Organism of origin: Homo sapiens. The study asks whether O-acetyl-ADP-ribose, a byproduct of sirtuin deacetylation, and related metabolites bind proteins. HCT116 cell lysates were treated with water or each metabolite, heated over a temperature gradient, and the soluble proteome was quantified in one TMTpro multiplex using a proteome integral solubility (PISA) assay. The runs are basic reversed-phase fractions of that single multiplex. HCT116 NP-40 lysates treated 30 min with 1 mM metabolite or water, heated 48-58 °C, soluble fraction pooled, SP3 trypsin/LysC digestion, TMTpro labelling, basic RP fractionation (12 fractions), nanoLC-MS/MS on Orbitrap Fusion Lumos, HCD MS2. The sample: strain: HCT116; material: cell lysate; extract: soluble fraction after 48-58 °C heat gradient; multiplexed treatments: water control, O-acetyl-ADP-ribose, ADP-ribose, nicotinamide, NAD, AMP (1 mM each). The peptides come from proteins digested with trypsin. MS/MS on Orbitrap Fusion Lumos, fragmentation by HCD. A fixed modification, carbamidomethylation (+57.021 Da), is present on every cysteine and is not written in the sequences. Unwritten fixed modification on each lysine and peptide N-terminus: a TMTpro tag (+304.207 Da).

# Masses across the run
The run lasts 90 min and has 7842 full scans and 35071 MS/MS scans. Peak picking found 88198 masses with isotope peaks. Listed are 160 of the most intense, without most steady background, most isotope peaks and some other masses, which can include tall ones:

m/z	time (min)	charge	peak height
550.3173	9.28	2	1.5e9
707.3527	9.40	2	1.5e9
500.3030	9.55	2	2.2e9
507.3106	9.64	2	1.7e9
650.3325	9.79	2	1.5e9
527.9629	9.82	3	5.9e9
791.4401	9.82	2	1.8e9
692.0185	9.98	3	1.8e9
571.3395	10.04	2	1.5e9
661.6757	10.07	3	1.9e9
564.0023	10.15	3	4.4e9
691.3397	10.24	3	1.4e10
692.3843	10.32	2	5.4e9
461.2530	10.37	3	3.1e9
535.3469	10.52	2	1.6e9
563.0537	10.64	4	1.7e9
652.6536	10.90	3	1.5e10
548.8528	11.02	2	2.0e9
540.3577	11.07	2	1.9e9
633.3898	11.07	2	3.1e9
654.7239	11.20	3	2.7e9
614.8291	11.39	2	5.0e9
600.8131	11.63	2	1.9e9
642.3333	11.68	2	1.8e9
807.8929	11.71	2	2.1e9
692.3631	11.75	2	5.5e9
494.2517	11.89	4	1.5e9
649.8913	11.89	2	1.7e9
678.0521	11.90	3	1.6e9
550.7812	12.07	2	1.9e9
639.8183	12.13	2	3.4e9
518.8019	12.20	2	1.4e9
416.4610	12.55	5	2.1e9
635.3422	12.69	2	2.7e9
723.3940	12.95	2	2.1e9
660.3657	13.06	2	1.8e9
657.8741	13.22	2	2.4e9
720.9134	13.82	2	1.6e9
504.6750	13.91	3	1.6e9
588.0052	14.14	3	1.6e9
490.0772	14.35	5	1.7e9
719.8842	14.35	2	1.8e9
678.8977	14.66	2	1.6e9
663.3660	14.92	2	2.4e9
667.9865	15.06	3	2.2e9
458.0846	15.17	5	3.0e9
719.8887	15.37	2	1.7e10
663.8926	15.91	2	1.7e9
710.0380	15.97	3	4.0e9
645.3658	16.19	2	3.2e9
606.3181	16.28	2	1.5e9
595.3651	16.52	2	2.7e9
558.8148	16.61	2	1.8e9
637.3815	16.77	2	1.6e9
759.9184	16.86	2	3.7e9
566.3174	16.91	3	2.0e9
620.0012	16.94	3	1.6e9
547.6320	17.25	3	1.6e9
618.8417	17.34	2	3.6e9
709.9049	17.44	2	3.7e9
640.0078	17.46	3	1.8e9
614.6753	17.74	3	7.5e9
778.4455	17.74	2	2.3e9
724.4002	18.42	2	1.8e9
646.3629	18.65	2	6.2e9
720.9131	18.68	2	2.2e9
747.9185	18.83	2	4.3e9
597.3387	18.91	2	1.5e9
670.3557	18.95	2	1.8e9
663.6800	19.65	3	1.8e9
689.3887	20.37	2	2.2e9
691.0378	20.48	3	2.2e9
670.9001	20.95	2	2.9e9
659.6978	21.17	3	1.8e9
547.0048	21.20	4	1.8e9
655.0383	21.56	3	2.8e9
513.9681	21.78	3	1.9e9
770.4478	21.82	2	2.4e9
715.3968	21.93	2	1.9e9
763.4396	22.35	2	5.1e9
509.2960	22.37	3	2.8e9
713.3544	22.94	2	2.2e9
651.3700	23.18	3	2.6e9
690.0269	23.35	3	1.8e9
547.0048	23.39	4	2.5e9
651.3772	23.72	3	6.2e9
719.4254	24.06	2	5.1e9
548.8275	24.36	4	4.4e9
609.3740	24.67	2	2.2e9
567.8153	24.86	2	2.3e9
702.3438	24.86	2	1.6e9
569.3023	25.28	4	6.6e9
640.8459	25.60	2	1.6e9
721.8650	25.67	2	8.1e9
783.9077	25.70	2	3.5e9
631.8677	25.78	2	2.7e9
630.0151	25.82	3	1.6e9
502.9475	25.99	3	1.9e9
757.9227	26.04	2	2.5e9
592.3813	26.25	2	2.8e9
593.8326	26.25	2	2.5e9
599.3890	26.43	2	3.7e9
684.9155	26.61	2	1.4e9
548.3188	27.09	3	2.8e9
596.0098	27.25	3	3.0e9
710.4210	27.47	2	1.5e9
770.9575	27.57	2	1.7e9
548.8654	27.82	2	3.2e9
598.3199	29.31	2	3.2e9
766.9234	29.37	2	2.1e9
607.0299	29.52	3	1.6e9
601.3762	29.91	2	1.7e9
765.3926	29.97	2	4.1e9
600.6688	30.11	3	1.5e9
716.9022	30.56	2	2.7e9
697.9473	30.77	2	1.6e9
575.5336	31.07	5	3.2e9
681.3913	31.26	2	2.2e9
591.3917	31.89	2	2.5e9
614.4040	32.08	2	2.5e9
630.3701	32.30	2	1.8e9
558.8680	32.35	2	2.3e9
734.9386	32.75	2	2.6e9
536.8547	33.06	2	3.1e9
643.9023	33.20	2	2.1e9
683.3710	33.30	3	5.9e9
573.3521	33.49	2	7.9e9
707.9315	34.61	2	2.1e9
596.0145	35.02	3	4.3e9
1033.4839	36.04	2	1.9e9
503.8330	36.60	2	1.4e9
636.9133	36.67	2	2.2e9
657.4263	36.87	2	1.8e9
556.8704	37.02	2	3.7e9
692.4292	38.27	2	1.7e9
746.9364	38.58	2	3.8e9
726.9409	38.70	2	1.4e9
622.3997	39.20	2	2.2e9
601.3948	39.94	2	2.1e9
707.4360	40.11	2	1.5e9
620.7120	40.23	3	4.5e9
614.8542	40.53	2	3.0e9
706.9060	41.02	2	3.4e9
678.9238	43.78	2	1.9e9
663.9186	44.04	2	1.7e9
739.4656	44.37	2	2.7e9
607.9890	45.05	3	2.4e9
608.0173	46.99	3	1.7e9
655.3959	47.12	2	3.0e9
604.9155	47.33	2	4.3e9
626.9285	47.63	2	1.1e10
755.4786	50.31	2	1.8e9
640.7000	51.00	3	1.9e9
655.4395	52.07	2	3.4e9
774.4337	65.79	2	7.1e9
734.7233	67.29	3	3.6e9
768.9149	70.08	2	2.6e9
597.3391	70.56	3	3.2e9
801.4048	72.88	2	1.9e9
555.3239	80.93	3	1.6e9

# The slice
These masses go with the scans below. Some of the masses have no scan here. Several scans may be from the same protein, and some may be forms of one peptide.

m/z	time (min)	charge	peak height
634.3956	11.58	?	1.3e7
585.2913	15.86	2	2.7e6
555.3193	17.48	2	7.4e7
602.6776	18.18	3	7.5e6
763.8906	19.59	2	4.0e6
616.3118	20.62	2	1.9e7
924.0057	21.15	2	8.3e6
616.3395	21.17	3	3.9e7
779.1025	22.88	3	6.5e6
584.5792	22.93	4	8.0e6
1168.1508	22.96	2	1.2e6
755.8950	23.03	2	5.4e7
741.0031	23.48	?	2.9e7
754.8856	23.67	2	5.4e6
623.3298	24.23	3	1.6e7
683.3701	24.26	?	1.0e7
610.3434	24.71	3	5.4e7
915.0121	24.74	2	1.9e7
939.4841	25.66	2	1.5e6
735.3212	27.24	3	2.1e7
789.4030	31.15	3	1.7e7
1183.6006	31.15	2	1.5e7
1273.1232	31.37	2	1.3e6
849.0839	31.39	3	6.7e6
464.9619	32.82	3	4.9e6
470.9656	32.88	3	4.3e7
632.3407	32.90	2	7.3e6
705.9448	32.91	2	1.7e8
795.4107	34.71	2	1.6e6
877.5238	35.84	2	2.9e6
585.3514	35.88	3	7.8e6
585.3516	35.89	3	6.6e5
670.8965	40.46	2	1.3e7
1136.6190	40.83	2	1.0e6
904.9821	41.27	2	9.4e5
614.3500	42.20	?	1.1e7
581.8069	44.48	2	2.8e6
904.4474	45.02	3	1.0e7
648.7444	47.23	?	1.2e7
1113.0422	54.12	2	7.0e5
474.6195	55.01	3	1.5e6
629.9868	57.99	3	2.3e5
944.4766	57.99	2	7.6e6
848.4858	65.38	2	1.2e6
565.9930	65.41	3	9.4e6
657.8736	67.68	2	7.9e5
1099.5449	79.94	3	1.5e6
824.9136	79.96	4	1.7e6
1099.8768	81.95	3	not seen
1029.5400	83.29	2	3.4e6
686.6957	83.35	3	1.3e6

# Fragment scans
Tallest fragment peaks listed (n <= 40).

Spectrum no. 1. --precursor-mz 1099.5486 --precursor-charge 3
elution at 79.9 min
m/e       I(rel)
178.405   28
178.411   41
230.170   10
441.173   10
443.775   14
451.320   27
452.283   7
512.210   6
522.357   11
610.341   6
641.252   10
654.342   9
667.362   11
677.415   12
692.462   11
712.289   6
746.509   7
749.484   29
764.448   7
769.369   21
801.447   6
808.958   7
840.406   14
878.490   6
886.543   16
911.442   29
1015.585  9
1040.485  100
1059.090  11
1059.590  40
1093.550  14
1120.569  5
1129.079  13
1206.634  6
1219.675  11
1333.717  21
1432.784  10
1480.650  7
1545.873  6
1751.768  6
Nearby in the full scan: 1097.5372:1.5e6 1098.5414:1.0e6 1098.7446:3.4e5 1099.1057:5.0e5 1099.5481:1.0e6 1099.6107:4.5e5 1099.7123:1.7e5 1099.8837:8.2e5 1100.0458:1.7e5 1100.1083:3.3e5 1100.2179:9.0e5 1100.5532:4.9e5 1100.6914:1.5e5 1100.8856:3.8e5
Marked peaks: 451.320 = y1 +K; 522.357 = y2 +A; 692.462 = y4 +GL; 749.484 = y5 +G; 886.543 = y6 +H; 443.775 = y6++; 1015.585 = y7 +E; 1219.675 = y9 +GF; 610.341 = y9++; 1333.717 = y10 +N; 667.362 = y10++; 1432.784 = y11 +V; 1545.873 = y12 +L; 808.958 = y13++ +A; 1129.079 = y19++; 452.283 = b1 +F; 654.342 = b3 +SD; 769.369 = b4 +D; 840.406 = b5 +A; 911.442 = b6 +A; 1040.485 = b7 +E; 1480.650 = b11; 1751.768 = b14 +AEA; 1120.569 = y19-NH3++; 1093.550 = precursor-H2O+++; 441.173 = int. PNND; 512.210 = int. PNNDA; 641.252 = int. PNNDAE
Best match: FSDDAAEPNNDAEALVNGFEHGGLAK, probability 99%
Source protein: Protein bicaudal D homolog 2 (BICD2, Q8TD16)

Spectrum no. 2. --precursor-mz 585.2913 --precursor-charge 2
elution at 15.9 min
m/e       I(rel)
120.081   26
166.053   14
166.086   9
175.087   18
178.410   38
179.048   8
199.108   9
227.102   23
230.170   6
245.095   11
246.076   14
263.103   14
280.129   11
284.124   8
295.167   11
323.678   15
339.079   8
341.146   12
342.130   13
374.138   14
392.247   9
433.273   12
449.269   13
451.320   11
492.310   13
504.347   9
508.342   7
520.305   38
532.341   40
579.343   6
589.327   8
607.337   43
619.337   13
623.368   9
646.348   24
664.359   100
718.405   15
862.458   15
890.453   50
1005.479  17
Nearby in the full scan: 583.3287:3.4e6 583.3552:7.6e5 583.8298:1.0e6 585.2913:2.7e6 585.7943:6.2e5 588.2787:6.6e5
Marked peaks: 166.086 = y1 +F; 280.129 = y2 +N; 392.247 = b1 +S; 449.269 = b2 +G; 520.305 = b3 +A; 607.337 = b4 +S; 664.359 = b5 +G; 890.453 = b7 +PE; 263.103 = y2-NH3; 589.327 = b4-H2O; 646.348 = b5-H2O; 492.310 = a3; 579.343 = a4; 862.458 = a7; 199.108 = int. PE-CO; 227.102 = int. PE; 284.124 = int. GPE; 341.146 = int. PEN; 120.081 = immonium F
Best match: SGASGPENF, probability 99%
Source protein: Talin-1 (TLN1, Q9Y490)

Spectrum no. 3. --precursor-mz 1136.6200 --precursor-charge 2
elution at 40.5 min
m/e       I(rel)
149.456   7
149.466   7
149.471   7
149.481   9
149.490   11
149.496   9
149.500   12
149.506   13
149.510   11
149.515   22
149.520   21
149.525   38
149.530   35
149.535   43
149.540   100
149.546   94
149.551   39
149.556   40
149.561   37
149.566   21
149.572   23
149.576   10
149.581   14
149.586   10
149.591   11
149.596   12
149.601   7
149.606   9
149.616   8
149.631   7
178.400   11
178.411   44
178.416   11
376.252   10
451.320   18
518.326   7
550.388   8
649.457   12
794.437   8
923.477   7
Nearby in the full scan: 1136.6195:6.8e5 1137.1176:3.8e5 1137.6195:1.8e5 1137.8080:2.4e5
Marked peaks: 451.320 = y1 +K; 550.388 = y2 +V; 649.457 = y3 +V; 376.252 = b1 +A; 518.326 = b3 +AA; 794.437 = b5 +FE; 923.477 = b6 +E
Best match: AAAFEEQENETVVVK, probability 90%
Source protein: Talin-1 (TLN1, Q9Y490)

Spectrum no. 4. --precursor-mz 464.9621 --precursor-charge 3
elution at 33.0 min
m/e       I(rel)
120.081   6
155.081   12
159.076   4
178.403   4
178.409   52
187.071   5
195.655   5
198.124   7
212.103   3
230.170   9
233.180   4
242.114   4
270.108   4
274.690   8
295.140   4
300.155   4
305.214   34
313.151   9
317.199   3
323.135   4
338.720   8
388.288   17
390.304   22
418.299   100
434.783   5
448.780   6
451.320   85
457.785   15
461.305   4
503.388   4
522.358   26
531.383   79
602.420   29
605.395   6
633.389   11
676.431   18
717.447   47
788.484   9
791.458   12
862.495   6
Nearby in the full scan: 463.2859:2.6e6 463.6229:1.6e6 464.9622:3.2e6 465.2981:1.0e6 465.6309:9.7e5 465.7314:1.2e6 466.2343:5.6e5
Marked peaks: 451.320 = y1 +K; 522.358 = y2 +A; 605.395 = y3 +T[Dehydrated]; 676.431 = y4 +A; 338.720 = y4++; 791.458 = y5 +D; 862.495 = y6 +A; 418.299 = b1 +I; 531.383 = b2 +L; 602.420 = b3 +A; 717.447 = b4 +D; 788.484 = b5 +A; 390.304 = a1; 503.388 = a2; 155.081 = int. AT[Dehydrated]; 159.076 = int. AD-CO; 187.071 = int. AD; 270.108 = int. DAT[Dehydrated]; 300.155 = int. LAD; 305.214 = intact tag
Best match: ILADAT[Dehydrated]AK, probability 90%
Source protein: Talin-1 (TLN1, Q9Y490)

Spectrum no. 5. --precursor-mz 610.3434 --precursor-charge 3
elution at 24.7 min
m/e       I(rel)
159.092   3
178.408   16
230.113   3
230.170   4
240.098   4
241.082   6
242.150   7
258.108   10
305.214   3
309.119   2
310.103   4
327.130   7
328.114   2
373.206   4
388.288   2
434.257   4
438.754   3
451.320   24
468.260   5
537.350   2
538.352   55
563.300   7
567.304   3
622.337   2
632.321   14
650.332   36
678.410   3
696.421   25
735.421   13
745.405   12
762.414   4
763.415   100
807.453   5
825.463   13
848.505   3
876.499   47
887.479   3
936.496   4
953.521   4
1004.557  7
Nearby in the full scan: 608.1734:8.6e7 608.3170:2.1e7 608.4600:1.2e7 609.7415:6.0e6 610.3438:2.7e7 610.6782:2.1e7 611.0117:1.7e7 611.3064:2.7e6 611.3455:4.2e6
Marked peaks: 451.320 = y1 +K; 538.352 = y2 +S; 696.421 = y4 +SA; 825.463 = y5 +E; 953.521 = y6 +Q; 434.257 = b1 +E; 563.300 = b2 +E; 650.332 = b3 +S; 763.415 = b4 +L; 876.499 = b5 +I; 1004.557 = b6 +Q; 678.410 = y4-H2O; 807.453 = y5-H2O; 936.496 = y6-NH3; 468.260 = y6-H2O++; 632.321 = b3-H2O; 745.405 = b4-H2O; 622.337 = a3; 735.421 = a4; 848.505 = a5; 230.113 = int. QE-CO; 240.098 = int. QE-H2O; 242.150 = int. IQ; 258.108 = int. QE; 305.214 = intact tag
Best match: EESLIQESASK, probability 99%
Source protein: Protein bicaudal D homolog 2 (BICD2, Q8TD16)

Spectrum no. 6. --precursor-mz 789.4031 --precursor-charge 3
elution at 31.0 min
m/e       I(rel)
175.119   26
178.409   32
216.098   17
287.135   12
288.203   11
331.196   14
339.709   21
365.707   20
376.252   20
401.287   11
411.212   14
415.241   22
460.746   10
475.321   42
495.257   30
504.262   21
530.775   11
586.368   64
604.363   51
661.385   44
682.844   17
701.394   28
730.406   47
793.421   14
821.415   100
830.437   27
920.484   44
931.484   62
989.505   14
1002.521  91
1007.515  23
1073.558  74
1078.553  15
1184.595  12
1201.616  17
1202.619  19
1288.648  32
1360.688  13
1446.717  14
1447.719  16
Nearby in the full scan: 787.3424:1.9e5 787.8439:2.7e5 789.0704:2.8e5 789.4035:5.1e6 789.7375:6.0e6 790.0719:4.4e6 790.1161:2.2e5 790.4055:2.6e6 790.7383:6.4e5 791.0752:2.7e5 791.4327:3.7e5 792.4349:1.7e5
Marked peaks: 175.119 = y1 +R; 288.203 = y2 +L; 401.287 = y3 +L; 586.368 = y5 +GQ; 701.394 = y6 +D; 830.437 = y7 +E; 931.484 = y8 +T; 1002.521 = y9 +A; 1073.558 = y10 +A; 1201.616 = y11 +Q; 1288.648 = y12 +S; 1446.717 = y14 +SA; 376.252 = b1 +A; 475.321 = b2 +V; 604.363 = b3 +E; 661.385 = b4 +G; 821.415 = b5 +C; 920.484 = b6 +V; 1007.515 = b7 +S; 1078.553 = b8 +A; 1184.595 = y11-NH3; 989.505 = b7-H2O; 793.421 = a5; 216.098 = int. SQ; 287.135 = int. ASQ; 1202.619 = y11 iso1; 1447.719 = y14 iso1
Best match: AVEGCVSASQAATEDGQLLR, probability 99%
Source protein: Talin-1 (TLN1, Q9Y490)

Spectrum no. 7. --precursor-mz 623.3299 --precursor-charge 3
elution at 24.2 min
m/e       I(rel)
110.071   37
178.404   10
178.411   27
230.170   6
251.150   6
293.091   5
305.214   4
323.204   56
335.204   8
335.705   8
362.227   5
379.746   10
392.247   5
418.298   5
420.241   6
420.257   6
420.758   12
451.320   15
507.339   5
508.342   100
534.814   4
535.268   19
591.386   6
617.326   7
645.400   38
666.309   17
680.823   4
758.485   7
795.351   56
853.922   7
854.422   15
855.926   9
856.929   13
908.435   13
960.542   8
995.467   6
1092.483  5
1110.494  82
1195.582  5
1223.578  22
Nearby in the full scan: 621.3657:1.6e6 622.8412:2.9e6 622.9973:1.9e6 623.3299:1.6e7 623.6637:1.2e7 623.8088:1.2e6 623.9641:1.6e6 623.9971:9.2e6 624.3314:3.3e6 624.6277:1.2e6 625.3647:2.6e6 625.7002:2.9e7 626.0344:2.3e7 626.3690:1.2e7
Marked peaks: 451.320 = y1 +K; 508.342 = y2 +G; 645.400 = y3 +H; 323.204 = y3++; 758.485 = y4 +L; 379.746 = y4++; 960.542 = y6 +SD; 420.241 = b1 +D; 535.268 = b2 +D; 666.309 = b3 +M; 795.351 = b4 +E; 908.435 = b5 +L; 995.467 = b6 +S; 1110.494 = b7 +D; 1223.578 = b8 +L; 680.823 = b9++ +H; 1092.483 = b7-H2O; 392.247 = a1; 1195.582 = a8; 617.326 = precursor-H2O+++; 251.150 = int. LH; 110.071 = immonium H; 305.214 = intact tag
Best match: DDMELSDLHGK, probability 99%
Source protein: Pyruvate dehydrogenase phosphatase regulatory subunit, mitochondrial (PDPR, Q8NCN5)

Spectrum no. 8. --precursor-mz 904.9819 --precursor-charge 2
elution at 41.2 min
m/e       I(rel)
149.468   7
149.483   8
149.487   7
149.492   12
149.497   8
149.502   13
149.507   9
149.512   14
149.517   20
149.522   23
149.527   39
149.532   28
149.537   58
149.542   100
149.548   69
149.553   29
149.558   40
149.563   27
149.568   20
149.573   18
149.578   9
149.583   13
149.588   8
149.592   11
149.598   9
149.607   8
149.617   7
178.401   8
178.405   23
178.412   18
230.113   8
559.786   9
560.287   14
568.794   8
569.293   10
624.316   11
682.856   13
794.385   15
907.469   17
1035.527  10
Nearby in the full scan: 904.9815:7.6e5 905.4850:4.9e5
Marked peaks: 794.385 = b5; 907.469 = b6 +L; 1035.527 = b7 +Q
Best match: TEDSGLQTQVIAAAT, probability 60%
Source protein: Talin-1 (TLN1, Q9Y490), if the peptide is right

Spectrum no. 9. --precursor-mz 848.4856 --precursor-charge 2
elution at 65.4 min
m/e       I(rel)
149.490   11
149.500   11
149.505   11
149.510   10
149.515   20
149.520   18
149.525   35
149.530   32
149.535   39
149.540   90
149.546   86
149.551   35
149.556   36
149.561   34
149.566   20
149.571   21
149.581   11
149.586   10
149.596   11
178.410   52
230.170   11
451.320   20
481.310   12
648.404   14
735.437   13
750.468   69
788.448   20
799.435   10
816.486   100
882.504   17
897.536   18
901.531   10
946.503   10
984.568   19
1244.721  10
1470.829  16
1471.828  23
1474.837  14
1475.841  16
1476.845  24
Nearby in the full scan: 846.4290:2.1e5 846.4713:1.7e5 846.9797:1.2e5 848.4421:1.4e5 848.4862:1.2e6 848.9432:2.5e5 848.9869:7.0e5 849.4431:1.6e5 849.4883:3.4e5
Marked peaks: 451.320 = y1 +K; 750.468 = y4 +PTT; 897.536 = y5 +F; 984.568 = y6 +S; 1244.721 = y8 +FL; 799.435 = b4; 946.503 = b5 +F; 648.404 = b3-CH4SO; 735.437 = b4-CH4SO; 882.504 = b5-CH4SO; 816.486 = precursor-CH4SO++
Best match: M[Oxidation]FLSFPTTK, probability 90%
Source protein: Hemoglobin subunit alpha (HBA, P01966, Bos taurus) (or a close relative), a common contaminant

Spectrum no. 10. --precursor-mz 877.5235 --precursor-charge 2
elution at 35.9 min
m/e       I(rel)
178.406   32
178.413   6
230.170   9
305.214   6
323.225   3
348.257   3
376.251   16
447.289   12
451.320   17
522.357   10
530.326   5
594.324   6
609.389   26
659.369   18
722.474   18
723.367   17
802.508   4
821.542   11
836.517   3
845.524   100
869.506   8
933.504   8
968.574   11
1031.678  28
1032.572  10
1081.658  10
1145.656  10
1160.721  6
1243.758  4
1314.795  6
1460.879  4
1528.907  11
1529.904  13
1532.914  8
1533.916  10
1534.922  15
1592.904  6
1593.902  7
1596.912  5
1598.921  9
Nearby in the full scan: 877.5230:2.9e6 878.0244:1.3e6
Marked peaks: 451.320 = y1 +K; 522.357 = y2 +A; 609.389 = y3 +S; 722.474 = y4 +I; 821.542 = y5 +V; 1031.678 = y7 +PI; 1160.721 = y8 +E; 376.251 = b1 +A; 447.289 = b2 +A; 594.324 = b3 +M[Oxidation]; 723.367 = b4 +E; 933.504 = b6 +PI; 1032.572 = b7 +V; 1145.656 = b8 +I; 1243.758 = y9-CH4SO; 1314.795 = y10-CH4SO; 530.326 = b3-CH4SO; 659.369 = b4-CH4SO; 869.506 = b6-CH4SO; 968.574 = b7-CH4SO; 1081.658 = b8-CH4SO; 348.257 = a1; 845.524 = precursor-CH4SO++; 305.214 = intact tag
Best match: AAM[Oxidation]EPIVISAK, probability 99%
Source protein: Talin-1 (TLN1, Q9Y490)

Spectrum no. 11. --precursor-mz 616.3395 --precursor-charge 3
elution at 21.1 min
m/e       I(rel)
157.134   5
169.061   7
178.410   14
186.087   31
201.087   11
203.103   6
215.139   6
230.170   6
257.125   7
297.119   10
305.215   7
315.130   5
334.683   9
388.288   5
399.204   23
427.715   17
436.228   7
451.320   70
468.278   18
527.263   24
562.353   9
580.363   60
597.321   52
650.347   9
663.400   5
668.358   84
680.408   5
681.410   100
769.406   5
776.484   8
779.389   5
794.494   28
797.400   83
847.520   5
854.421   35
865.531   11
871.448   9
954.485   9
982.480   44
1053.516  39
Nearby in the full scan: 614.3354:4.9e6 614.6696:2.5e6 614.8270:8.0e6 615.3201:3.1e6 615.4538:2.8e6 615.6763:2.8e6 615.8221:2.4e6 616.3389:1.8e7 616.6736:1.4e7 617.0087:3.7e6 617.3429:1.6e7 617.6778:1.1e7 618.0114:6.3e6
Marked peaks: 451.320 = y1 +K; 580.363 = y2 +E; 681.410 = y3 +T; 794.494 = y4 +L; 865.531 = y5 +A; 468.278 = b1 +Y; 597.321 = b2 +E; 668.358 = b3 +A; 797.400 = b4 +E; 854.421 = b5 +G; 982.480 = b6 +Q; 1053.516 = b7 +A; 562.353 = y2-H2O; 663.400 = y3-H2O; 776.484 = y4-H2O; 847.520 = y5-H2O; 650.347 = b3-H2O; 779.389 = b4-H2O; 769.406 = a4; 954.485 = a6; 186.087 = int. GQ; 201.087 = int. EA; 215.139 = int. LT; 257.125 = int. GQA; 297.119 = int. EGQ-H2O; 315.130 = int. EGQ; 305.215 = intact tag
Best match: YEAEGQALTEK, probability 99%
Source protein: Protein bicaudal D homolog 2 (BICD2, Q8TD16)

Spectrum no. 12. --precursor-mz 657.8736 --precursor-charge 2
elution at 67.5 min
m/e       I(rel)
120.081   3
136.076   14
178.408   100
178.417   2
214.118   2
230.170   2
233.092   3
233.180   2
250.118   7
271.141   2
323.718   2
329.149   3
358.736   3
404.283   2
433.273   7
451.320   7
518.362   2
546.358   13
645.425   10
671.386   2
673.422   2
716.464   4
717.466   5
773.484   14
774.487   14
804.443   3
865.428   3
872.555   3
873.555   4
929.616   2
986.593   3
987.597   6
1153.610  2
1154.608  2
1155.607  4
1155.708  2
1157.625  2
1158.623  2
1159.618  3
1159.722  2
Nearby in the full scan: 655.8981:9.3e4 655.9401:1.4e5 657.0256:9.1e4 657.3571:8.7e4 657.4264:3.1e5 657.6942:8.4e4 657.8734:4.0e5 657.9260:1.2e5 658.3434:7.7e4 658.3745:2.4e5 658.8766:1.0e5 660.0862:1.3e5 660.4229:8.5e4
Marked peaks: 329.149 = y2 +YF; 433.273 = b1 +Q; 546.358 = b2 +I; 645.425 = b3 +V; 716.464 = b4 +A; 773.484 = b5 +G; 872.555 = b6 +V; 986.593 = b7 +N; 518.362 = a2; 271.141 = int. GVN; 120.081 = immonium F; 136.076 = immonium Y
Best match: QIVAGVNYF, probability 99%
Source protein: Cystatin-C (CST3, P01034)

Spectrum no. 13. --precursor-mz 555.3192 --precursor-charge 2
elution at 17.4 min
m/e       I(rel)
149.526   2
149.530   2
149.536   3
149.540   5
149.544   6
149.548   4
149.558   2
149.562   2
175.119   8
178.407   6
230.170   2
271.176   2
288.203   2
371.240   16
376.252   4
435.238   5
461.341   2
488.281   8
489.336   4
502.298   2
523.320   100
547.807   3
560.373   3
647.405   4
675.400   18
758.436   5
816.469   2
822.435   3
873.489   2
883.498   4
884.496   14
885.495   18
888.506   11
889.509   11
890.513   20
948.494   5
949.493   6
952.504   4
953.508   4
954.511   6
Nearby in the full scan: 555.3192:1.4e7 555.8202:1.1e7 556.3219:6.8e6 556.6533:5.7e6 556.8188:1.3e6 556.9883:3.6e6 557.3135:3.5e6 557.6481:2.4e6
Marked peaks: 175.119 = y1 +R; 288.203 = y2 +L; 435.238 = y3 +M[Oxidation]; 376.252 = b1 +A; 489.336 = b2 +I; 560.373 = b3 +A; 675.400 = b4 +D; 822.435 = b5 +M[Oxidation]; 271.176 = y2-NH3; 371.240 = y3-CH4SO; 758.436 = b5-CH4SO; 461.341 = a2; 647.405 = a4; 523.320 = precursor-CH4SO++
Best match: AIADM[Oxidation]LR, probability 99%
Source protein: Talin-1 (TLN1, Q9Y490)

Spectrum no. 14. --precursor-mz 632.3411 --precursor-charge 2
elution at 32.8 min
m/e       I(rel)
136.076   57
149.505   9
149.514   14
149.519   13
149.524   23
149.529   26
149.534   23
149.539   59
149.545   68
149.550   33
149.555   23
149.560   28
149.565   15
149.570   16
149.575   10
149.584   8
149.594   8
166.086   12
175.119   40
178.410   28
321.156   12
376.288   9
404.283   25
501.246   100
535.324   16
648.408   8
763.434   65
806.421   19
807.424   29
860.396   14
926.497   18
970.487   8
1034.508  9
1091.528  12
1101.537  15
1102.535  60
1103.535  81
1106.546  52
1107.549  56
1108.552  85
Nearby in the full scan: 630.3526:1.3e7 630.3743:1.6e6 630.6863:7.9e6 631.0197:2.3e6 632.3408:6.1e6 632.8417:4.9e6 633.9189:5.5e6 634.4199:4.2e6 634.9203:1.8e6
Marked peaks: 175.119 = y1 +R; 501.246 = y3 +YY; 860.396 = y6 +MLD; 404.283 = b1 +V; 535.324 = b2 +M; 648.408 = b3 +L; 763.434 = b4 +D; 926.497 = b5 +Y; 321.156 = y2-NH3; 376.288 = a1; 136.076 = immonium Y
Best match: VMLDYYR, probability 99%
Source protein: Protein bicaudal D homolog 2 (BICD2, Q8TD16) (or a close relative)

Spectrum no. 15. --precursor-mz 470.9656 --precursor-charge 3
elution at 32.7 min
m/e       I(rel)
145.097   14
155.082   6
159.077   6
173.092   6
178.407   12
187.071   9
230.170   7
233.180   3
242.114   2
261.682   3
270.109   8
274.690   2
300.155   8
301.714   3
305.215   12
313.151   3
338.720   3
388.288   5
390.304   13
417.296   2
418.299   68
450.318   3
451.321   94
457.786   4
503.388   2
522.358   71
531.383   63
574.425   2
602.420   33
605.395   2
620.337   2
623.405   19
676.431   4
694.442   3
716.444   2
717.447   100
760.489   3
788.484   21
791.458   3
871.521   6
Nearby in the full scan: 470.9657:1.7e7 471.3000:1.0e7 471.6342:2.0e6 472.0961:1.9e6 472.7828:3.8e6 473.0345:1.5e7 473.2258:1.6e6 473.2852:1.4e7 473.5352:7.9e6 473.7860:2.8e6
Relative to scan 4, the neutral mass is about 18.01 Da heavier. Shared peaks include scan 4's b1, b2, b3, b4, b5, y1 and y2. Moved by the same mass: scan 4's y3 to 623.405, y4 to 694.442.
Marked peaks: 451.321 = y1 +K; 522.358 = y2 +A; 261.682 = y2++; 623.405 = y3 +T; 694.442 = y4 +A; 418.299 = b1 +I; 531.383 = b2 +L; 602.420 = b3 +A; 717.447 = b4 +D; 788.484 = b5 +A; 605.395 = y3-H2O; 676.431 = y4-H2O; 338.720 = y4-H2O++; 791.458 = y5-H2O; 871.521 = b6-H2O; 390.304 = a1; 503.388 = a2; 574.425 = a3; 760.489 = a5; 145.097 = int. AT-CO; 155.082 = int. AT-H2O; 159.077 = int. AD-CO; 173.092 = int. AT; 187.071 = int. AD; 300.155 = int. LAD; 305.215 = intact tag
Best match: ILADATAK, probability 99%
Source protein: Talin-1 (TLN1, Q9Y490)

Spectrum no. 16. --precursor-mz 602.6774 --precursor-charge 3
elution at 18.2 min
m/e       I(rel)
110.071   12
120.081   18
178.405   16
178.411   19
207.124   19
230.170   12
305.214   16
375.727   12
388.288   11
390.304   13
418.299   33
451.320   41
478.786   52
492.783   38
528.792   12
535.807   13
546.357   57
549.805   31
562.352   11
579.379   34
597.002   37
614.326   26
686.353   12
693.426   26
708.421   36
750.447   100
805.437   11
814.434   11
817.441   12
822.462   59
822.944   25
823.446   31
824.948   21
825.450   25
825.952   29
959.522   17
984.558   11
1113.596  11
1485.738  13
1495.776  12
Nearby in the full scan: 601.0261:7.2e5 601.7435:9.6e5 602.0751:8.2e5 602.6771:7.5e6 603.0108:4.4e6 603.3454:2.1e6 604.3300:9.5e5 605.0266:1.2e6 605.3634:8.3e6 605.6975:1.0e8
Marked peaks: 451.320 = y1 +K; 579.379 = y2 +Q; 708.421 = y3 +E; 822.462 = y4 +N; 959.522 = y5 +H; 528.792 = y6++ +P; 1113.596 = y7 +G; 418.299 = b1 +I; 546.357 = b2 +Q; 693.426 = b3 +F; 750.447 = b4 +G; 984.558 = b6 +PH; 492.783 = b6++; 549.805 = b7++ +N; 614.326 = b8++ +E; 562.352 = y2-NH3; 805.437 = y4-NH3; 686.353 = y9-NH3++; 390.304 = a1; 597.002 = precursor-NH3+++; 110.071 = immonium H; 120.081 = immonium F; 305.214 = intact tag
Best match: IQFGPHNEQK, probability 99%
Source protein: Talin-1 (TLN1, Q9Y490)

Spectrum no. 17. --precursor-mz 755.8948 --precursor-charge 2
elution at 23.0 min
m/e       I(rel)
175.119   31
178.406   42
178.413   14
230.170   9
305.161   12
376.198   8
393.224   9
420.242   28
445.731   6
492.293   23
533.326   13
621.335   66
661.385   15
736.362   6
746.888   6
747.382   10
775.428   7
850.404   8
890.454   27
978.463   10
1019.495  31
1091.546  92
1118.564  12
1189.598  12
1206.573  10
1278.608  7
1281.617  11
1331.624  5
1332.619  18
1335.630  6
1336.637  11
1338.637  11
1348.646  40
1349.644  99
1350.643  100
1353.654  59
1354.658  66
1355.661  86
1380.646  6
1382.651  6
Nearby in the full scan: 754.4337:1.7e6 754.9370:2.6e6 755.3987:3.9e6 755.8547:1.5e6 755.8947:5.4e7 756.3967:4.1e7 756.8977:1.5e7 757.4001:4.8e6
Marked peaks: 175.119 = y1 +R; 393.224 = y3 +AF; 492.293 = y4 +V; 621.335 = y5 +E; 736.362 = y6 +D; 850.404 = y7 +N; 978.463 = y8 +Q; 1091.546 = y9 +L; 420.242 = b1 +D; 533.326 = b2 +L; 661.385 = b3 +Q; 775.428 = b4 +N; 890.454 = b5 +D; 1019.495 = b6 +E; 1118.564 = b7 +V; 1189.598 = b8 +A; 305.161 = y2-NH3; 376.198 = y3-NH3; 746.888 = precursor-H2O++; 747.382 = precursor-NH3++
Best match: DLQNDEVAFR, probability 99%
Source protein: Small ribosomal subunit protein eS1 (RPS3A, P61247)

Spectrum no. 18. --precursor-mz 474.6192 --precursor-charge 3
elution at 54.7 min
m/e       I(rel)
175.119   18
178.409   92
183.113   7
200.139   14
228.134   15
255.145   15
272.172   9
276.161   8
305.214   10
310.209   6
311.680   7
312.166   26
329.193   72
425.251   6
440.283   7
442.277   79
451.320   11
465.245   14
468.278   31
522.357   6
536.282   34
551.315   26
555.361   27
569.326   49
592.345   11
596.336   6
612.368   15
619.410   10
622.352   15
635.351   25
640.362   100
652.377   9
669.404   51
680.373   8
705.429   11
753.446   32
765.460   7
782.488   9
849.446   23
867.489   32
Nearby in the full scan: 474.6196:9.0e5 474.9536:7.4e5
Marked peaks: 175.119 = y1 +R; 272.172 = y2 +P; 329.193 = y3 +G; 442.277 = y4 +I; 555.361 = y5 +L; 669.404 = y6 +N; 782.488 = y7 +L; 468.278 = b1 +Y; 569.326 = b2 +T; 640.362 = b3 +A; 753.446 = b4 +L; 867.489 = b5 +N; 255.145 = y2-NH3; 312.166 = y3-NH3; 425.251 = y4-NH3; 652.377 = y6-NH3; 765.460 = y7-NH3; 551.315 = b2-H2O; 622.352 = b3-H2O; 440.283 = a1; 612.368 = a3; 200.139 = int. LN-CO; 228.134 = int. LN; 305.214 = intact tag
Best match: YTALNLIGPR, probability 99%
Source protein: Pyruvate dehydrogenase phosphatase regulatory subunit, mitochondrial (PDPR, Q8NCN5)

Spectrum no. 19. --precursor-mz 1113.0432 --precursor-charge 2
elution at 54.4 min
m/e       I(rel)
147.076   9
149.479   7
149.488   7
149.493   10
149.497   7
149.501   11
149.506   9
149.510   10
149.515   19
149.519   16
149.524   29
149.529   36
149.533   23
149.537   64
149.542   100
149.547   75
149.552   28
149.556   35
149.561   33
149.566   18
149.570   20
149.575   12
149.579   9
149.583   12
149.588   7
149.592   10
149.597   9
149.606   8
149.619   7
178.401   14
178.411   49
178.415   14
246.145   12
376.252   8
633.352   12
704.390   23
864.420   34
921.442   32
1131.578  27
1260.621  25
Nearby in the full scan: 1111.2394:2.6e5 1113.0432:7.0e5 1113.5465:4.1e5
Marked peaks: 147.076 = y1 +Q; 246.145 = y2 +V; 376.252 = b1 +A; 633.352 = b3 +QE; 704.390 = b4 +A; 864.420 = b5 +C; 921.442 = b6 +G; 1131.578 = b8 +PL; 1260.621 = b9 +E
Best match: AQEACGPLEM[Oxidation]DSALSVVQ, probability 99%
Source protein: Talin-1 (TLN1, Q9Y490)

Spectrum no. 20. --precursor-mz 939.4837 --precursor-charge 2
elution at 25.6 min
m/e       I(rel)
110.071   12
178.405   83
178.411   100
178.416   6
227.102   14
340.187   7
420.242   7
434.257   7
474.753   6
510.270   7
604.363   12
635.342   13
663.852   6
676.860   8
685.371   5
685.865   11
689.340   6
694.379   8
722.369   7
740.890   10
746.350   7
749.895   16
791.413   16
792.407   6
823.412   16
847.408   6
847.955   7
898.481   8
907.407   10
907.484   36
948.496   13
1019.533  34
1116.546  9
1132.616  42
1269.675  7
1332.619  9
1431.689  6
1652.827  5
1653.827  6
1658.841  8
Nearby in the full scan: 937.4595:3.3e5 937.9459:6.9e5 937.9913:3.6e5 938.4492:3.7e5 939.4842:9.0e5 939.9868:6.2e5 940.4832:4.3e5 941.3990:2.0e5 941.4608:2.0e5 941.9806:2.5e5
Marked peaks: 746.350 = y6; 434.257 = b1 +E; 604.363 = b3 +GI; 948.496 = b6 +SQE; 1019.533 = b7 +A; 1132.616 = b8 +L; 1269.675 = b9 +H; 635.342 = b9++; 685.865 = b10++ +T; 749.895 = b11++ +Q; 823.412 = b12++ +M[Oxidation]; 676.860 = b10-H2O++; 740.890 = b11-H2O++; 907.484 = precursor-CH4SO++; 110.071 = immonium H
Best match: EGISQEALHTQM[Oxidation]LT, probability 99%
Source protein: Talin-1 (TLN1, Q9Y490)

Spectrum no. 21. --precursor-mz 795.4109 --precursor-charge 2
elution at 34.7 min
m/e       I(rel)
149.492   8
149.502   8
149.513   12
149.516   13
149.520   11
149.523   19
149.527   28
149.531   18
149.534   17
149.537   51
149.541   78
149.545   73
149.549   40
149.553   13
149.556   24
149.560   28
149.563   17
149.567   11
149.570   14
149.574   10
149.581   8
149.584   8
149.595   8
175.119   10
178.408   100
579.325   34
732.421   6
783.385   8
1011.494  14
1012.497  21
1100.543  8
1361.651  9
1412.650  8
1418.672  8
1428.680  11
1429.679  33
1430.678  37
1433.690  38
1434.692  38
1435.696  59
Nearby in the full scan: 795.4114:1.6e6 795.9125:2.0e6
Marked peaks: 175.119 = y1 +R; 579.325 = y5; 783.385 = b4; 1011.494 = b6 +ID
Best match: GEYEIDIAGYR, probability 90%
Source protein: Pyruvate dehydrogenase phosphatase regulatory subunit, mitochondrial (PDPR, Q8NCN5)

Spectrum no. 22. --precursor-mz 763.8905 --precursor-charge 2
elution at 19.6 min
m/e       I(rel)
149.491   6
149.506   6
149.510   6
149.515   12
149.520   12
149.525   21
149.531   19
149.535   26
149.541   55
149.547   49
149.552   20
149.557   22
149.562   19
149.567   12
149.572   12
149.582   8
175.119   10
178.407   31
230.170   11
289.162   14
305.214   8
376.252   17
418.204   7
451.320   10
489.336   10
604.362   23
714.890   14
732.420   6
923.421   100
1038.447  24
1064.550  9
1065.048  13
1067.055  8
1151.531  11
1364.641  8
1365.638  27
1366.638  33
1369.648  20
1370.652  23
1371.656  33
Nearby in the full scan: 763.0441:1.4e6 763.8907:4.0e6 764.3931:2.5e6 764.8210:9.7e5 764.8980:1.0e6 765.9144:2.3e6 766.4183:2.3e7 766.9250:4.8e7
Marked peaks: 175.119 = y1 +R; 289.162 = y2 +N; 418.204 = y3 +E; 923.421 = y8; 1038.447 = y9 +D; 1151.531 = y10 +L; 376.252 = b1 +A; 489.336 = b2 +L; 604.362 = b3 +D; 732.420 = b5 +GA; 305.214 = intact tag
Best match: ALDGAFTEENR, probability 99%
Source protein: Talin-1 (TLN1, Q9Y490)

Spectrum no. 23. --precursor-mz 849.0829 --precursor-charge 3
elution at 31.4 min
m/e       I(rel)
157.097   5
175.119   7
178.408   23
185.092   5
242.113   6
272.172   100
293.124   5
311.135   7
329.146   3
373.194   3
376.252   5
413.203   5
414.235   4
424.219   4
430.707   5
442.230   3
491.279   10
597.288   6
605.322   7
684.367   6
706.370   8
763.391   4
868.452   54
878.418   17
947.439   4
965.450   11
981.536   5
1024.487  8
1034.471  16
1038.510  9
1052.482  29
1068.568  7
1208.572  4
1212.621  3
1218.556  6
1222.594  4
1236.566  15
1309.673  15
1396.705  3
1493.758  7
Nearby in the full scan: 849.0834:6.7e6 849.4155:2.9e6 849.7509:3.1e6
Marked peaks: 175.119 = y1 +R; 272.172 = y2 +P; 684.367 = y6; 868.452 = y8 +PS; 981.536 = y9 +L; 1068.568 = y10 +S; 1212.621 = y12 +GS; 1309.673 = y13 +P; 1396.705 = y14 +S; 1493.758 = y15 +P; 376.252 = b1 +A; 491.279 = b2 +D; 605.322 = b4 +GG; 706.370 = b5 +T; 763.391 = b6 +G; 878.418 = b7 +D; 965.450 = b8 +S; 1052.482 = b9 +S; 1236.566 = b11 +PS; 947.439 = b8-H2O; 1034.471 = b9-H2O; 1218.556 = b11-H2O; 1024.487 = a9; 1208.572 = a11; 157.097 = int. SP-CO; 185.092 = int. SP; 242.113 = int. SPG; 329.146 = int. SPGS; 413.203 = int. PLSD; 442.230 = int. PGSSL; 597.288 = int. PSPLSD
Best match: ADGGTGDSSPSPGSSLPSPLSDPR, probability 99%
Source protein: Protein bicaudal D homolog 2 (BICD2, Q8TD16)

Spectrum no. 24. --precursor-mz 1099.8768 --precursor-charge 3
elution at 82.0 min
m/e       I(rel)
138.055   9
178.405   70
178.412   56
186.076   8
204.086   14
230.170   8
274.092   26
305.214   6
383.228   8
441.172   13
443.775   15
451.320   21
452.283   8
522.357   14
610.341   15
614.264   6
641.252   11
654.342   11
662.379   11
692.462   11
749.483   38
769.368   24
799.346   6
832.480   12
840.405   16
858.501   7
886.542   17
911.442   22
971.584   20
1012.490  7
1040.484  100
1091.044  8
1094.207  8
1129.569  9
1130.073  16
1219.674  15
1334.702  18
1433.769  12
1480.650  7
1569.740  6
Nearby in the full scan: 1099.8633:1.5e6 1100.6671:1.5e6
Relative to scan 1, this peptide measures about 0.98 Da heavier. The peaks in common include scan 1's y1, y2, y4, y5, y6, y6++, y9 and y9++. Moved by the same mass, divided by the ion's charge: that scan's y10 to 1334.702, y11 to 1433.769, y19++ to 1129.569.
Marked peaks: 451.320 = y1 +K; 522.357 = y2 +A; 692.462 = y4 +GL; 749.483 = y5 +G; 886.542 = y6 +H; 443.775 = y6++; 1219.674 = y9 +GFE; 610.341 = y9++; 1334.702 = y10 +N[Deamidated]; 1433.769 = y11 +V; 1129.569 = y19++; 452.283 = b1 +F; 654.342 = b3 +SD; 769.368 = b4 +D; 840.405 = b5 +A; 911.442 = b6 +A; 1040.484 = b7 +E; 1480.650 = b11; 1012.490 = a7; 1094.207 = precursor-NH3+++; 441.172 = int. PNND; 641.252 = int. PNNDAE; 305.214 = intact tag; 1130.073 = y19++ iso1
Best match: FSDDAAEPNNDAEALVN[Deamidated]GFEHGGLAK, probability 99%
Source protein: Protein bicaudal D homolog 2 (BICD2, Q8TD16)

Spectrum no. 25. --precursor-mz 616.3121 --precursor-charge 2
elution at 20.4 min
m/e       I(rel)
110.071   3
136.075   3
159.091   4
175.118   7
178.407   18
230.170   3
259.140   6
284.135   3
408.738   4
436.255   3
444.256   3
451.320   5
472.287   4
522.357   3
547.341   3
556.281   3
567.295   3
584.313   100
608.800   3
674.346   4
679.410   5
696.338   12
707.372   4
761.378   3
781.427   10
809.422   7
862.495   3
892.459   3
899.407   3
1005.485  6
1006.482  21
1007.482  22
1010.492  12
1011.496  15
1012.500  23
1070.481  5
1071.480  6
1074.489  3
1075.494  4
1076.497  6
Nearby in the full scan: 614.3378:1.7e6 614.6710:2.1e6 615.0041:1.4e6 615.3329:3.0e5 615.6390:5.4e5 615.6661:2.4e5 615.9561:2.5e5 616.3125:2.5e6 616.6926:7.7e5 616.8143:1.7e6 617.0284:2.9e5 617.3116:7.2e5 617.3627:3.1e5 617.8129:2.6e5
Marked peaks: 175.118 = y1 +R; 436.255 = b1 +M; 567.295 = b2 +M; 696.338 = b3 +E; 809.422 = b4 +I; 259.140 = y2-NH3; 472.287 = y4-CH4SO; 892.459 = b5-CH4SO; 781.427 = a4; 584.313 = precursor-CH4SO++
Best match: MMEIM[Oxidation]TR, probability 90%
Source protein: Small ribosomal subunit protein eS1 (RPS3A, P61247)

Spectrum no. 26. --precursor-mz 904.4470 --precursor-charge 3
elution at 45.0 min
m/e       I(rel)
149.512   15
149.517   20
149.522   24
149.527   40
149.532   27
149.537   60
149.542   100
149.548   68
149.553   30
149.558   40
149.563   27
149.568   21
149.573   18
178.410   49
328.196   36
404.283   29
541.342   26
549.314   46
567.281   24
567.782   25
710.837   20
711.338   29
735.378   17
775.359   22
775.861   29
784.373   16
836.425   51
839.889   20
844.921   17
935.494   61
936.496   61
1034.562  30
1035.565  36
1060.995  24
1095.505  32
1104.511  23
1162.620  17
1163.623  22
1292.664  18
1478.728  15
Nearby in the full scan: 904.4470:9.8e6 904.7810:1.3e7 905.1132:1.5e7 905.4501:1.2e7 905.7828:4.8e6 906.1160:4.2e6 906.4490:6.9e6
Marked peaks: 549.314 = y4; 735.378 = y6 +AD; 836.425 = y7 +T; 935.494 = y8 +V; 1034.562 = y9 +V; 1162.620 = y10 +Q; 404.283 = b1 +V; 541.342 = b2 +H; 328.196 = b3++ +N; 567.281 = b7++; 710.837 = b10++ +TGE; 775.359 = b11++ +E; 567.782 = b7++ iso1; 711.338 = b10++ iso1; 775.861 = b11++ iso1; 936.496 = y8 iso1; 1035.565 = y9 iso1; 1163.623 = y10 iso1
Best match: VHNFSEDTGEEQVVTADFINR, probability 99%
Source protein: Pyruvate dehydrogenase phosphatase regulatory subunit, mitochondrial (PDPR, Q8NCN5)

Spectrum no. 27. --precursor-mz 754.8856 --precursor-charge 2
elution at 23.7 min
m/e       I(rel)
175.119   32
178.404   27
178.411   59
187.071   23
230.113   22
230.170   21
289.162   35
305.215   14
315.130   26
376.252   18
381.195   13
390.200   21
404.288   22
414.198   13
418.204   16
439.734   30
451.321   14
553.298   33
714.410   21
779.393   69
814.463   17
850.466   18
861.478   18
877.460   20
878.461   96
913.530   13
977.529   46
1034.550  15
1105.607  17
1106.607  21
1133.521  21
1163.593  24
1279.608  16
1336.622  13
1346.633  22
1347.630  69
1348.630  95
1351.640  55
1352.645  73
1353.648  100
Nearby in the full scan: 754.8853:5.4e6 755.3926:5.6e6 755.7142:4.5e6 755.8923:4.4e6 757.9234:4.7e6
Marked peaks: 175.119 = y1 +R; 289.162 = y2 +N; 418.204 = y3 +E; 1133.521 = y10; 376.252 = b1 +A; 714.410 = b5; 861.478 = b6 +F; 305.215 = intact tag
Best match: ALD[Dehydrated]GAFTEENR, probability 35%
Source protein: Talin-1 (TLN1, Q9Y490), if the peptide is right

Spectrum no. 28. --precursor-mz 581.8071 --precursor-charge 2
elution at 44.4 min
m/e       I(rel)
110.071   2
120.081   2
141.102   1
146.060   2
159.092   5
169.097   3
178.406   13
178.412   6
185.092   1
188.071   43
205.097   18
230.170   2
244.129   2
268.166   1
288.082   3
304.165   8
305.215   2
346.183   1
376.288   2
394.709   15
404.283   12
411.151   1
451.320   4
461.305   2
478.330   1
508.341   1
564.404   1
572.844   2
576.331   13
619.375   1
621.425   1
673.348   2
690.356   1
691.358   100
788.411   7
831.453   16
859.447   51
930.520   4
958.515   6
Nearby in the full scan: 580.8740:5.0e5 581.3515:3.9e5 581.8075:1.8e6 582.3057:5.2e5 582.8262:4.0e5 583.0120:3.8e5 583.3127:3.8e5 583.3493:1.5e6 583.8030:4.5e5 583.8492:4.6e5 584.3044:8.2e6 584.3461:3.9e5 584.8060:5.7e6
Marked peaks: 205.097 = y1 +W; 304.165 = y2 +V; 404.283 = b1 +V; 461.305 = b2 +G; 576.331 = b3 +D; 691.358 = b4 +D; 788.411 = b5 +P; 859.447 = b6 +A; 958.515 = b7 +V; 673.348 = b4-H2O; 376.288 = a1; 831.453 = a6; 930.520 = a7; 141.102 = int. PA-CO; 169.097 = int. PA; 268.166 = int. PAV; 288.082 = int. GDD; 159.092 = immonium W; 305.215 = intact tag
Best match: VGDDPAVW, probability 99%
Source protein: Talin-1 (TLN1, Q9Y490)

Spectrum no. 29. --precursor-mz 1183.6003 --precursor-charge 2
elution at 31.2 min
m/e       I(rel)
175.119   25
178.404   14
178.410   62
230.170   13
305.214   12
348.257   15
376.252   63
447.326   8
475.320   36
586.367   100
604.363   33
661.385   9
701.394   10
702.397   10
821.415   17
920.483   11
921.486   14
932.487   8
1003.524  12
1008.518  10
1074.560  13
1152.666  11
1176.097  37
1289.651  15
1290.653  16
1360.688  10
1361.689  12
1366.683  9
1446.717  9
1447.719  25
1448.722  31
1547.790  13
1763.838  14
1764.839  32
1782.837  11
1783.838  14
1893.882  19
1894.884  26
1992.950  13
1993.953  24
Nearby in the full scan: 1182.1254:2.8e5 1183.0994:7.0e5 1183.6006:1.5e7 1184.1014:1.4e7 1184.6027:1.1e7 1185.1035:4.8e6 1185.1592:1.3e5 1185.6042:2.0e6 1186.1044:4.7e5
Same neutral mass as scan 6, in a different charge state and at about the same time. Shared peaks include that scan's b3, b4, b5, b6, y1, y5, y6 and y14.
Marked peaks: 175.119 = y1 +R; 586.367 = y5; 701.394 = y6 +D; 1446.717 = y14; 376.252 = b1 +A; 475.320 = b2 +V; 604.363 = b3 +E; 661.385 = b4 +G; 821.415 = b5 +C; 920.483 = b6 +V; 348.257 = a1; 447.326 = a2; 305.214 = intact tag
Best match: AVEGCVSASQAATEDGQLLR, probability 90%
Source protein: Talin-1 (TLN1, Q9Y490)

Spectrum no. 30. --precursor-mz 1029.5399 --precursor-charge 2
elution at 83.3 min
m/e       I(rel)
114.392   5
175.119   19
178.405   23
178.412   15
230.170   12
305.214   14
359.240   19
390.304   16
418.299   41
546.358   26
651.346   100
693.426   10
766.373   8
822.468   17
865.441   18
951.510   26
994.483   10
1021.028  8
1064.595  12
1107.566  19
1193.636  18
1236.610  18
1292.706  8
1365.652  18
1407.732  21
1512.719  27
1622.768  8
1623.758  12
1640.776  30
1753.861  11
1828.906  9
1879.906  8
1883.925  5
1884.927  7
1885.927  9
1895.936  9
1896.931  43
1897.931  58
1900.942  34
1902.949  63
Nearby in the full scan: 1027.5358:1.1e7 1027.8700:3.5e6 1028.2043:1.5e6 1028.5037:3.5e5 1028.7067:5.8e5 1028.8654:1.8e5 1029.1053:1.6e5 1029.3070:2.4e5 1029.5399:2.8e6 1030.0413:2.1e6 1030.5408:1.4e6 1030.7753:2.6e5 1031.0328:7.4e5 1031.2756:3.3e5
Marked peaks: 175.119 = y1 +R; 359.240 = y3 +AI; 651.346 = y5 +YE; 766.373 = y6 +D; 865.441 = y7 +V; 994.483 = y8 +E; 1107.566 = y9 +L; 1236.610 = y10 +E; 1365.652 = y11 +E; 1512.719 = y12 +F; 1640.776 = y13 +Q; 418.299 = b1 +L; 546.358 = b2 +Q; 693.426 = b3 +F; 822.468 = b4 +E; 951.510 = b5 +E; 1064.595 = b6 +L; 1193.636 = b7 +E; 1292.706 = b8 +V; 1407.732 = b9 +D; 1622.768 = y13-H2O; 1623.758 = y13-NH3; 1753.861 = b12-NH3; 390.304 = a1; 1021.028 = precursor-NH3++; 305.214 = intact tag
Best match: LQFEELEVDYEAIR, probability 99%
Source protein: Protein bicaudal D homolog 2 (BICD2, Q8TD16)

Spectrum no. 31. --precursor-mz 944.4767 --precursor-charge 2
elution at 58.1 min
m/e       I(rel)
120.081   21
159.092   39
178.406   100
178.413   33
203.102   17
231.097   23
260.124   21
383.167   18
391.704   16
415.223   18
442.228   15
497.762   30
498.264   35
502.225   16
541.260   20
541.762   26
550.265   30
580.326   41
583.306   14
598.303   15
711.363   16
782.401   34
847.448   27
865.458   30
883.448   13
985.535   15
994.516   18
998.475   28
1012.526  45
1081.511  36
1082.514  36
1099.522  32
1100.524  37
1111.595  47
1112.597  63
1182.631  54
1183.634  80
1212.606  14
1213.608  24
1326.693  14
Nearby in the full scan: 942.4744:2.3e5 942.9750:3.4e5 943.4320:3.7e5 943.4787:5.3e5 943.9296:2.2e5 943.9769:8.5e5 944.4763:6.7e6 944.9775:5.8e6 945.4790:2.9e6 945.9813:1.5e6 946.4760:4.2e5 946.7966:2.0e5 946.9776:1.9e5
Marked peaks: 583.306 = b2 +YD; 711.363 = b3 +Q; 782.401 = b4 +A; 883.448 = b5 +T; 998.475 = b6 +D; 1099.522 = b7 +T; 1212.606 = b8 +I; 1081.511 = b7-H2O; 1082.514 = b7-H2O iso1; 1100.524 = b7 iso1
Best match: YDQATDTILTVTEN, probability 99%
Source protein: Talin-1 (TLN1, Q9Y490)

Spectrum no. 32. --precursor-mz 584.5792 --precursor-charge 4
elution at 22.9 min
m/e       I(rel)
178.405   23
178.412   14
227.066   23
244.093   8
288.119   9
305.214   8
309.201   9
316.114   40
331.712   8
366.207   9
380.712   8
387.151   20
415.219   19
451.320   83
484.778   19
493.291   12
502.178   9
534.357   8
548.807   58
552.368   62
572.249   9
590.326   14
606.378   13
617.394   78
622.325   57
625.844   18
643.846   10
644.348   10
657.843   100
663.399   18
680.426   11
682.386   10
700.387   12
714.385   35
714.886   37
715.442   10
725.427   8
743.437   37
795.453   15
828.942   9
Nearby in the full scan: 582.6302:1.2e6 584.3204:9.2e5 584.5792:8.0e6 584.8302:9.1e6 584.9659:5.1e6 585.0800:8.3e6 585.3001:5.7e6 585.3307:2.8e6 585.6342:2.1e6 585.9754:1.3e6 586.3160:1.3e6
Marked peaks: 451.320 = y1 +K; 552.368 = y2 +T; 680.426 = y3 +Q; 795.453 = y4 +D; 606.378 = b3 +TLS; 743.437 = b4 +H; 484.778 = b6++ +PQ; 548.807 = b7++ +Q; 622.325 = b8++ +M[Oxidation]; 657.843 = b9++ +A; 714.385 = b10++ +L; 534.357 = y2-H2O; 663.399 = y3-NH3; 331.712 = y3-H2O++; 725.427 = b4-H2O; 715.442 = a4; 244.093 = int. DQ; 572.249 = int. PQQM[Oxidation]A; 305.214 = intact tag; 714.886 = b10++ iso1
Best match: TLSHPQQM[Oxidation]ALLDQTK, probability 99%
Source protein: Talin-1 (TLN1, Q9Y490)

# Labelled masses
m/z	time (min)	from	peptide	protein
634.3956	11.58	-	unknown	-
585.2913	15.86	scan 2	SGASGPENF	TLN1
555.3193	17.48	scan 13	AIADM[Oxidation]LR	TLN1
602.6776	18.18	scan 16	IQFGPHNEQK	TLN1
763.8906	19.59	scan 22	ALDGAFTEENR	TLN1
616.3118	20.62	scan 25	MMEIM[Oxidation]TR	RPS3A
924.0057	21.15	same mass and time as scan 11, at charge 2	YEAEGQALTEK	BICD2
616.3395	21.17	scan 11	YEAEGQALTEK	BICD2
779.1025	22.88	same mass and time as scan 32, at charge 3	TLSHPQQM[Oxidation]ALLDQTK	TLN1
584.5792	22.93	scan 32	TLSHPQQM[Oxidation]ALLDQTK	TLN1
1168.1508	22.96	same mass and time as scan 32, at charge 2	TLSHPQQM[Oxidation]ALLDQTK	TLN1
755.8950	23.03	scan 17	DLQNDEVAFR	RPS3A
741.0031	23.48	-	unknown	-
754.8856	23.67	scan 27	ALD[Dehydrated]GAFTEENR (only a guess)	TLN1, if the peptide is right
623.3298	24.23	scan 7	DDMELSDLHGK	PDPR
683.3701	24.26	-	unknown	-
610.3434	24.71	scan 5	EESLIQESASK	BICD2
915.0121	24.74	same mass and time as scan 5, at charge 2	EESLIQESASK	BICD2
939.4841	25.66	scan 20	EGISQEALHTQM[Oxidation]LT	TLN1
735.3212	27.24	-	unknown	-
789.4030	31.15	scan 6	AVEGCVSASQAATEDGQLLR	TLN1
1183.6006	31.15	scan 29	AVEGCVSASQAATEDGQLLR	TLN1
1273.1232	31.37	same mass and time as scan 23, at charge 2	ADGGTGDSSPSPGSSLPSPLSDPR	BICD2
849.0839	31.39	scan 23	ADGGTGDSSPSPGSSLPSPLSDPR	BICD2
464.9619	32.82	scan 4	ILADAT[Dehydrated]AK	TLN1
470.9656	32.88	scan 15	ILADATAK	TLN1
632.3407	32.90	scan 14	VMLDYYR	BICD2 (or a close relative)
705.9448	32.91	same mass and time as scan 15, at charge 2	ILADATAK	TLN1
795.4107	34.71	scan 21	GEYEIDIAGYR	PDPR
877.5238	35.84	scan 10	AAM[Oxidation]EPIVISAK	TLN1
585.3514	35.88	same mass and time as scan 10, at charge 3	AAM[Oxidation]EPIVISAK	TLN1
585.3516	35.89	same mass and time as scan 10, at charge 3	AAM[Oxidation]EPIVISAK	TLN1
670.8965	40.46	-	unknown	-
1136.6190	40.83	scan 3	AAAFEEQENETVVVK	TLN1
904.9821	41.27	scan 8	TEDSGLQTQVIAAAT (uncertain)	TLN1, if the peptide is right
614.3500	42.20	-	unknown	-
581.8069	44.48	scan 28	VGDDPAVW	TLN1
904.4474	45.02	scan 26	VHNFSEDTGEEQVVTADFINR	PDPR
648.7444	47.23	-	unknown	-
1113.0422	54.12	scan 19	AQEACGPLEM[Oxidation]DSALSVVQ	TLN1
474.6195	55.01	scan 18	YTALNLIGPR	PDPR
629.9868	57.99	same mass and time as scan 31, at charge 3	YDQATDTILTVTEN	TLN1
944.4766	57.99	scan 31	YDQATDTILTVTEN	TLN1
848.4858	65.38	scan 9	M[Oxidation]FLSFPTTK	HBA of Bos taurus (or a close relative), a contaminant
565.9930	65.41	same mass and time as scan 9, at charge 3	M[Oxidation]FLSFPTTK	HBA of Bos taurus (or a close relative), a contaminant
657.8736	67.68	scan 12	QIVAGVNYF	CST3
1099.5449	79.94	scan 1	FSDDAAEPNNDAEALVNGFEHGGLAK	BICD2
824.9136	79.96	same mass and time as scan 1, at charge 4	FSDDAAEPNNDAEALVNGFEHGGLAK	BICD2
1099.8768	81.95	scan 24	FSDDAAEPNNDAEALVN[Deamidated]GFEHGGLAK	BICD2
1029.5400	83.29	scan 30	LQFEELEVDYEAIR	BICD2
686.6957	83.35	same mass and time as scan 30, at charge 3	LQFEELEVDYEAIR	BICD2

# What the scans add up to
- Scans 1, 5, 11, 14, 23, 24 and 30: 6 peptides of Protein bicaudal D homolog 2 (BICD2, Q8TD16). These scans cover residues 59-72, 100-110, 285-310, 474-484, 552-558 and 598-621 of its 824 residues. 1 of the peptides could also come from a close relative.
- Scans 2, 3, 4, 6, 10, 13, 15, 16, 19, 20, 22, 28, 29, 31 and 32: 13 peptides of Talin-1 (TLN1, Q9Y490). These scans cover residues 245-254, 455-463, 746-765, 798-811, 862-869, 1041-1058, 1545-1555, 1594-1604, 1691-1704, 1752-1766, 2105-2112, 2211-2217 and 2477-2491 of its 2541 residues. Scans 8 and 27 may belong here too.
- Scans 7, 18, 21 and 26: 4 peptides of Pyruvate dehydrogenase phosphatase regulatory subunit, mitochondrial (PDPR, Q8NCN5). These scans cover residues 621-630, 817-848 and 869-879 of its 879 residues.
- Scans 17 and 25: 2 peptides of Small ribosomal subunit protein eS1 (RPS3A, P61247). These scans cover residues 73-82 and 168-174 of its 264 residues.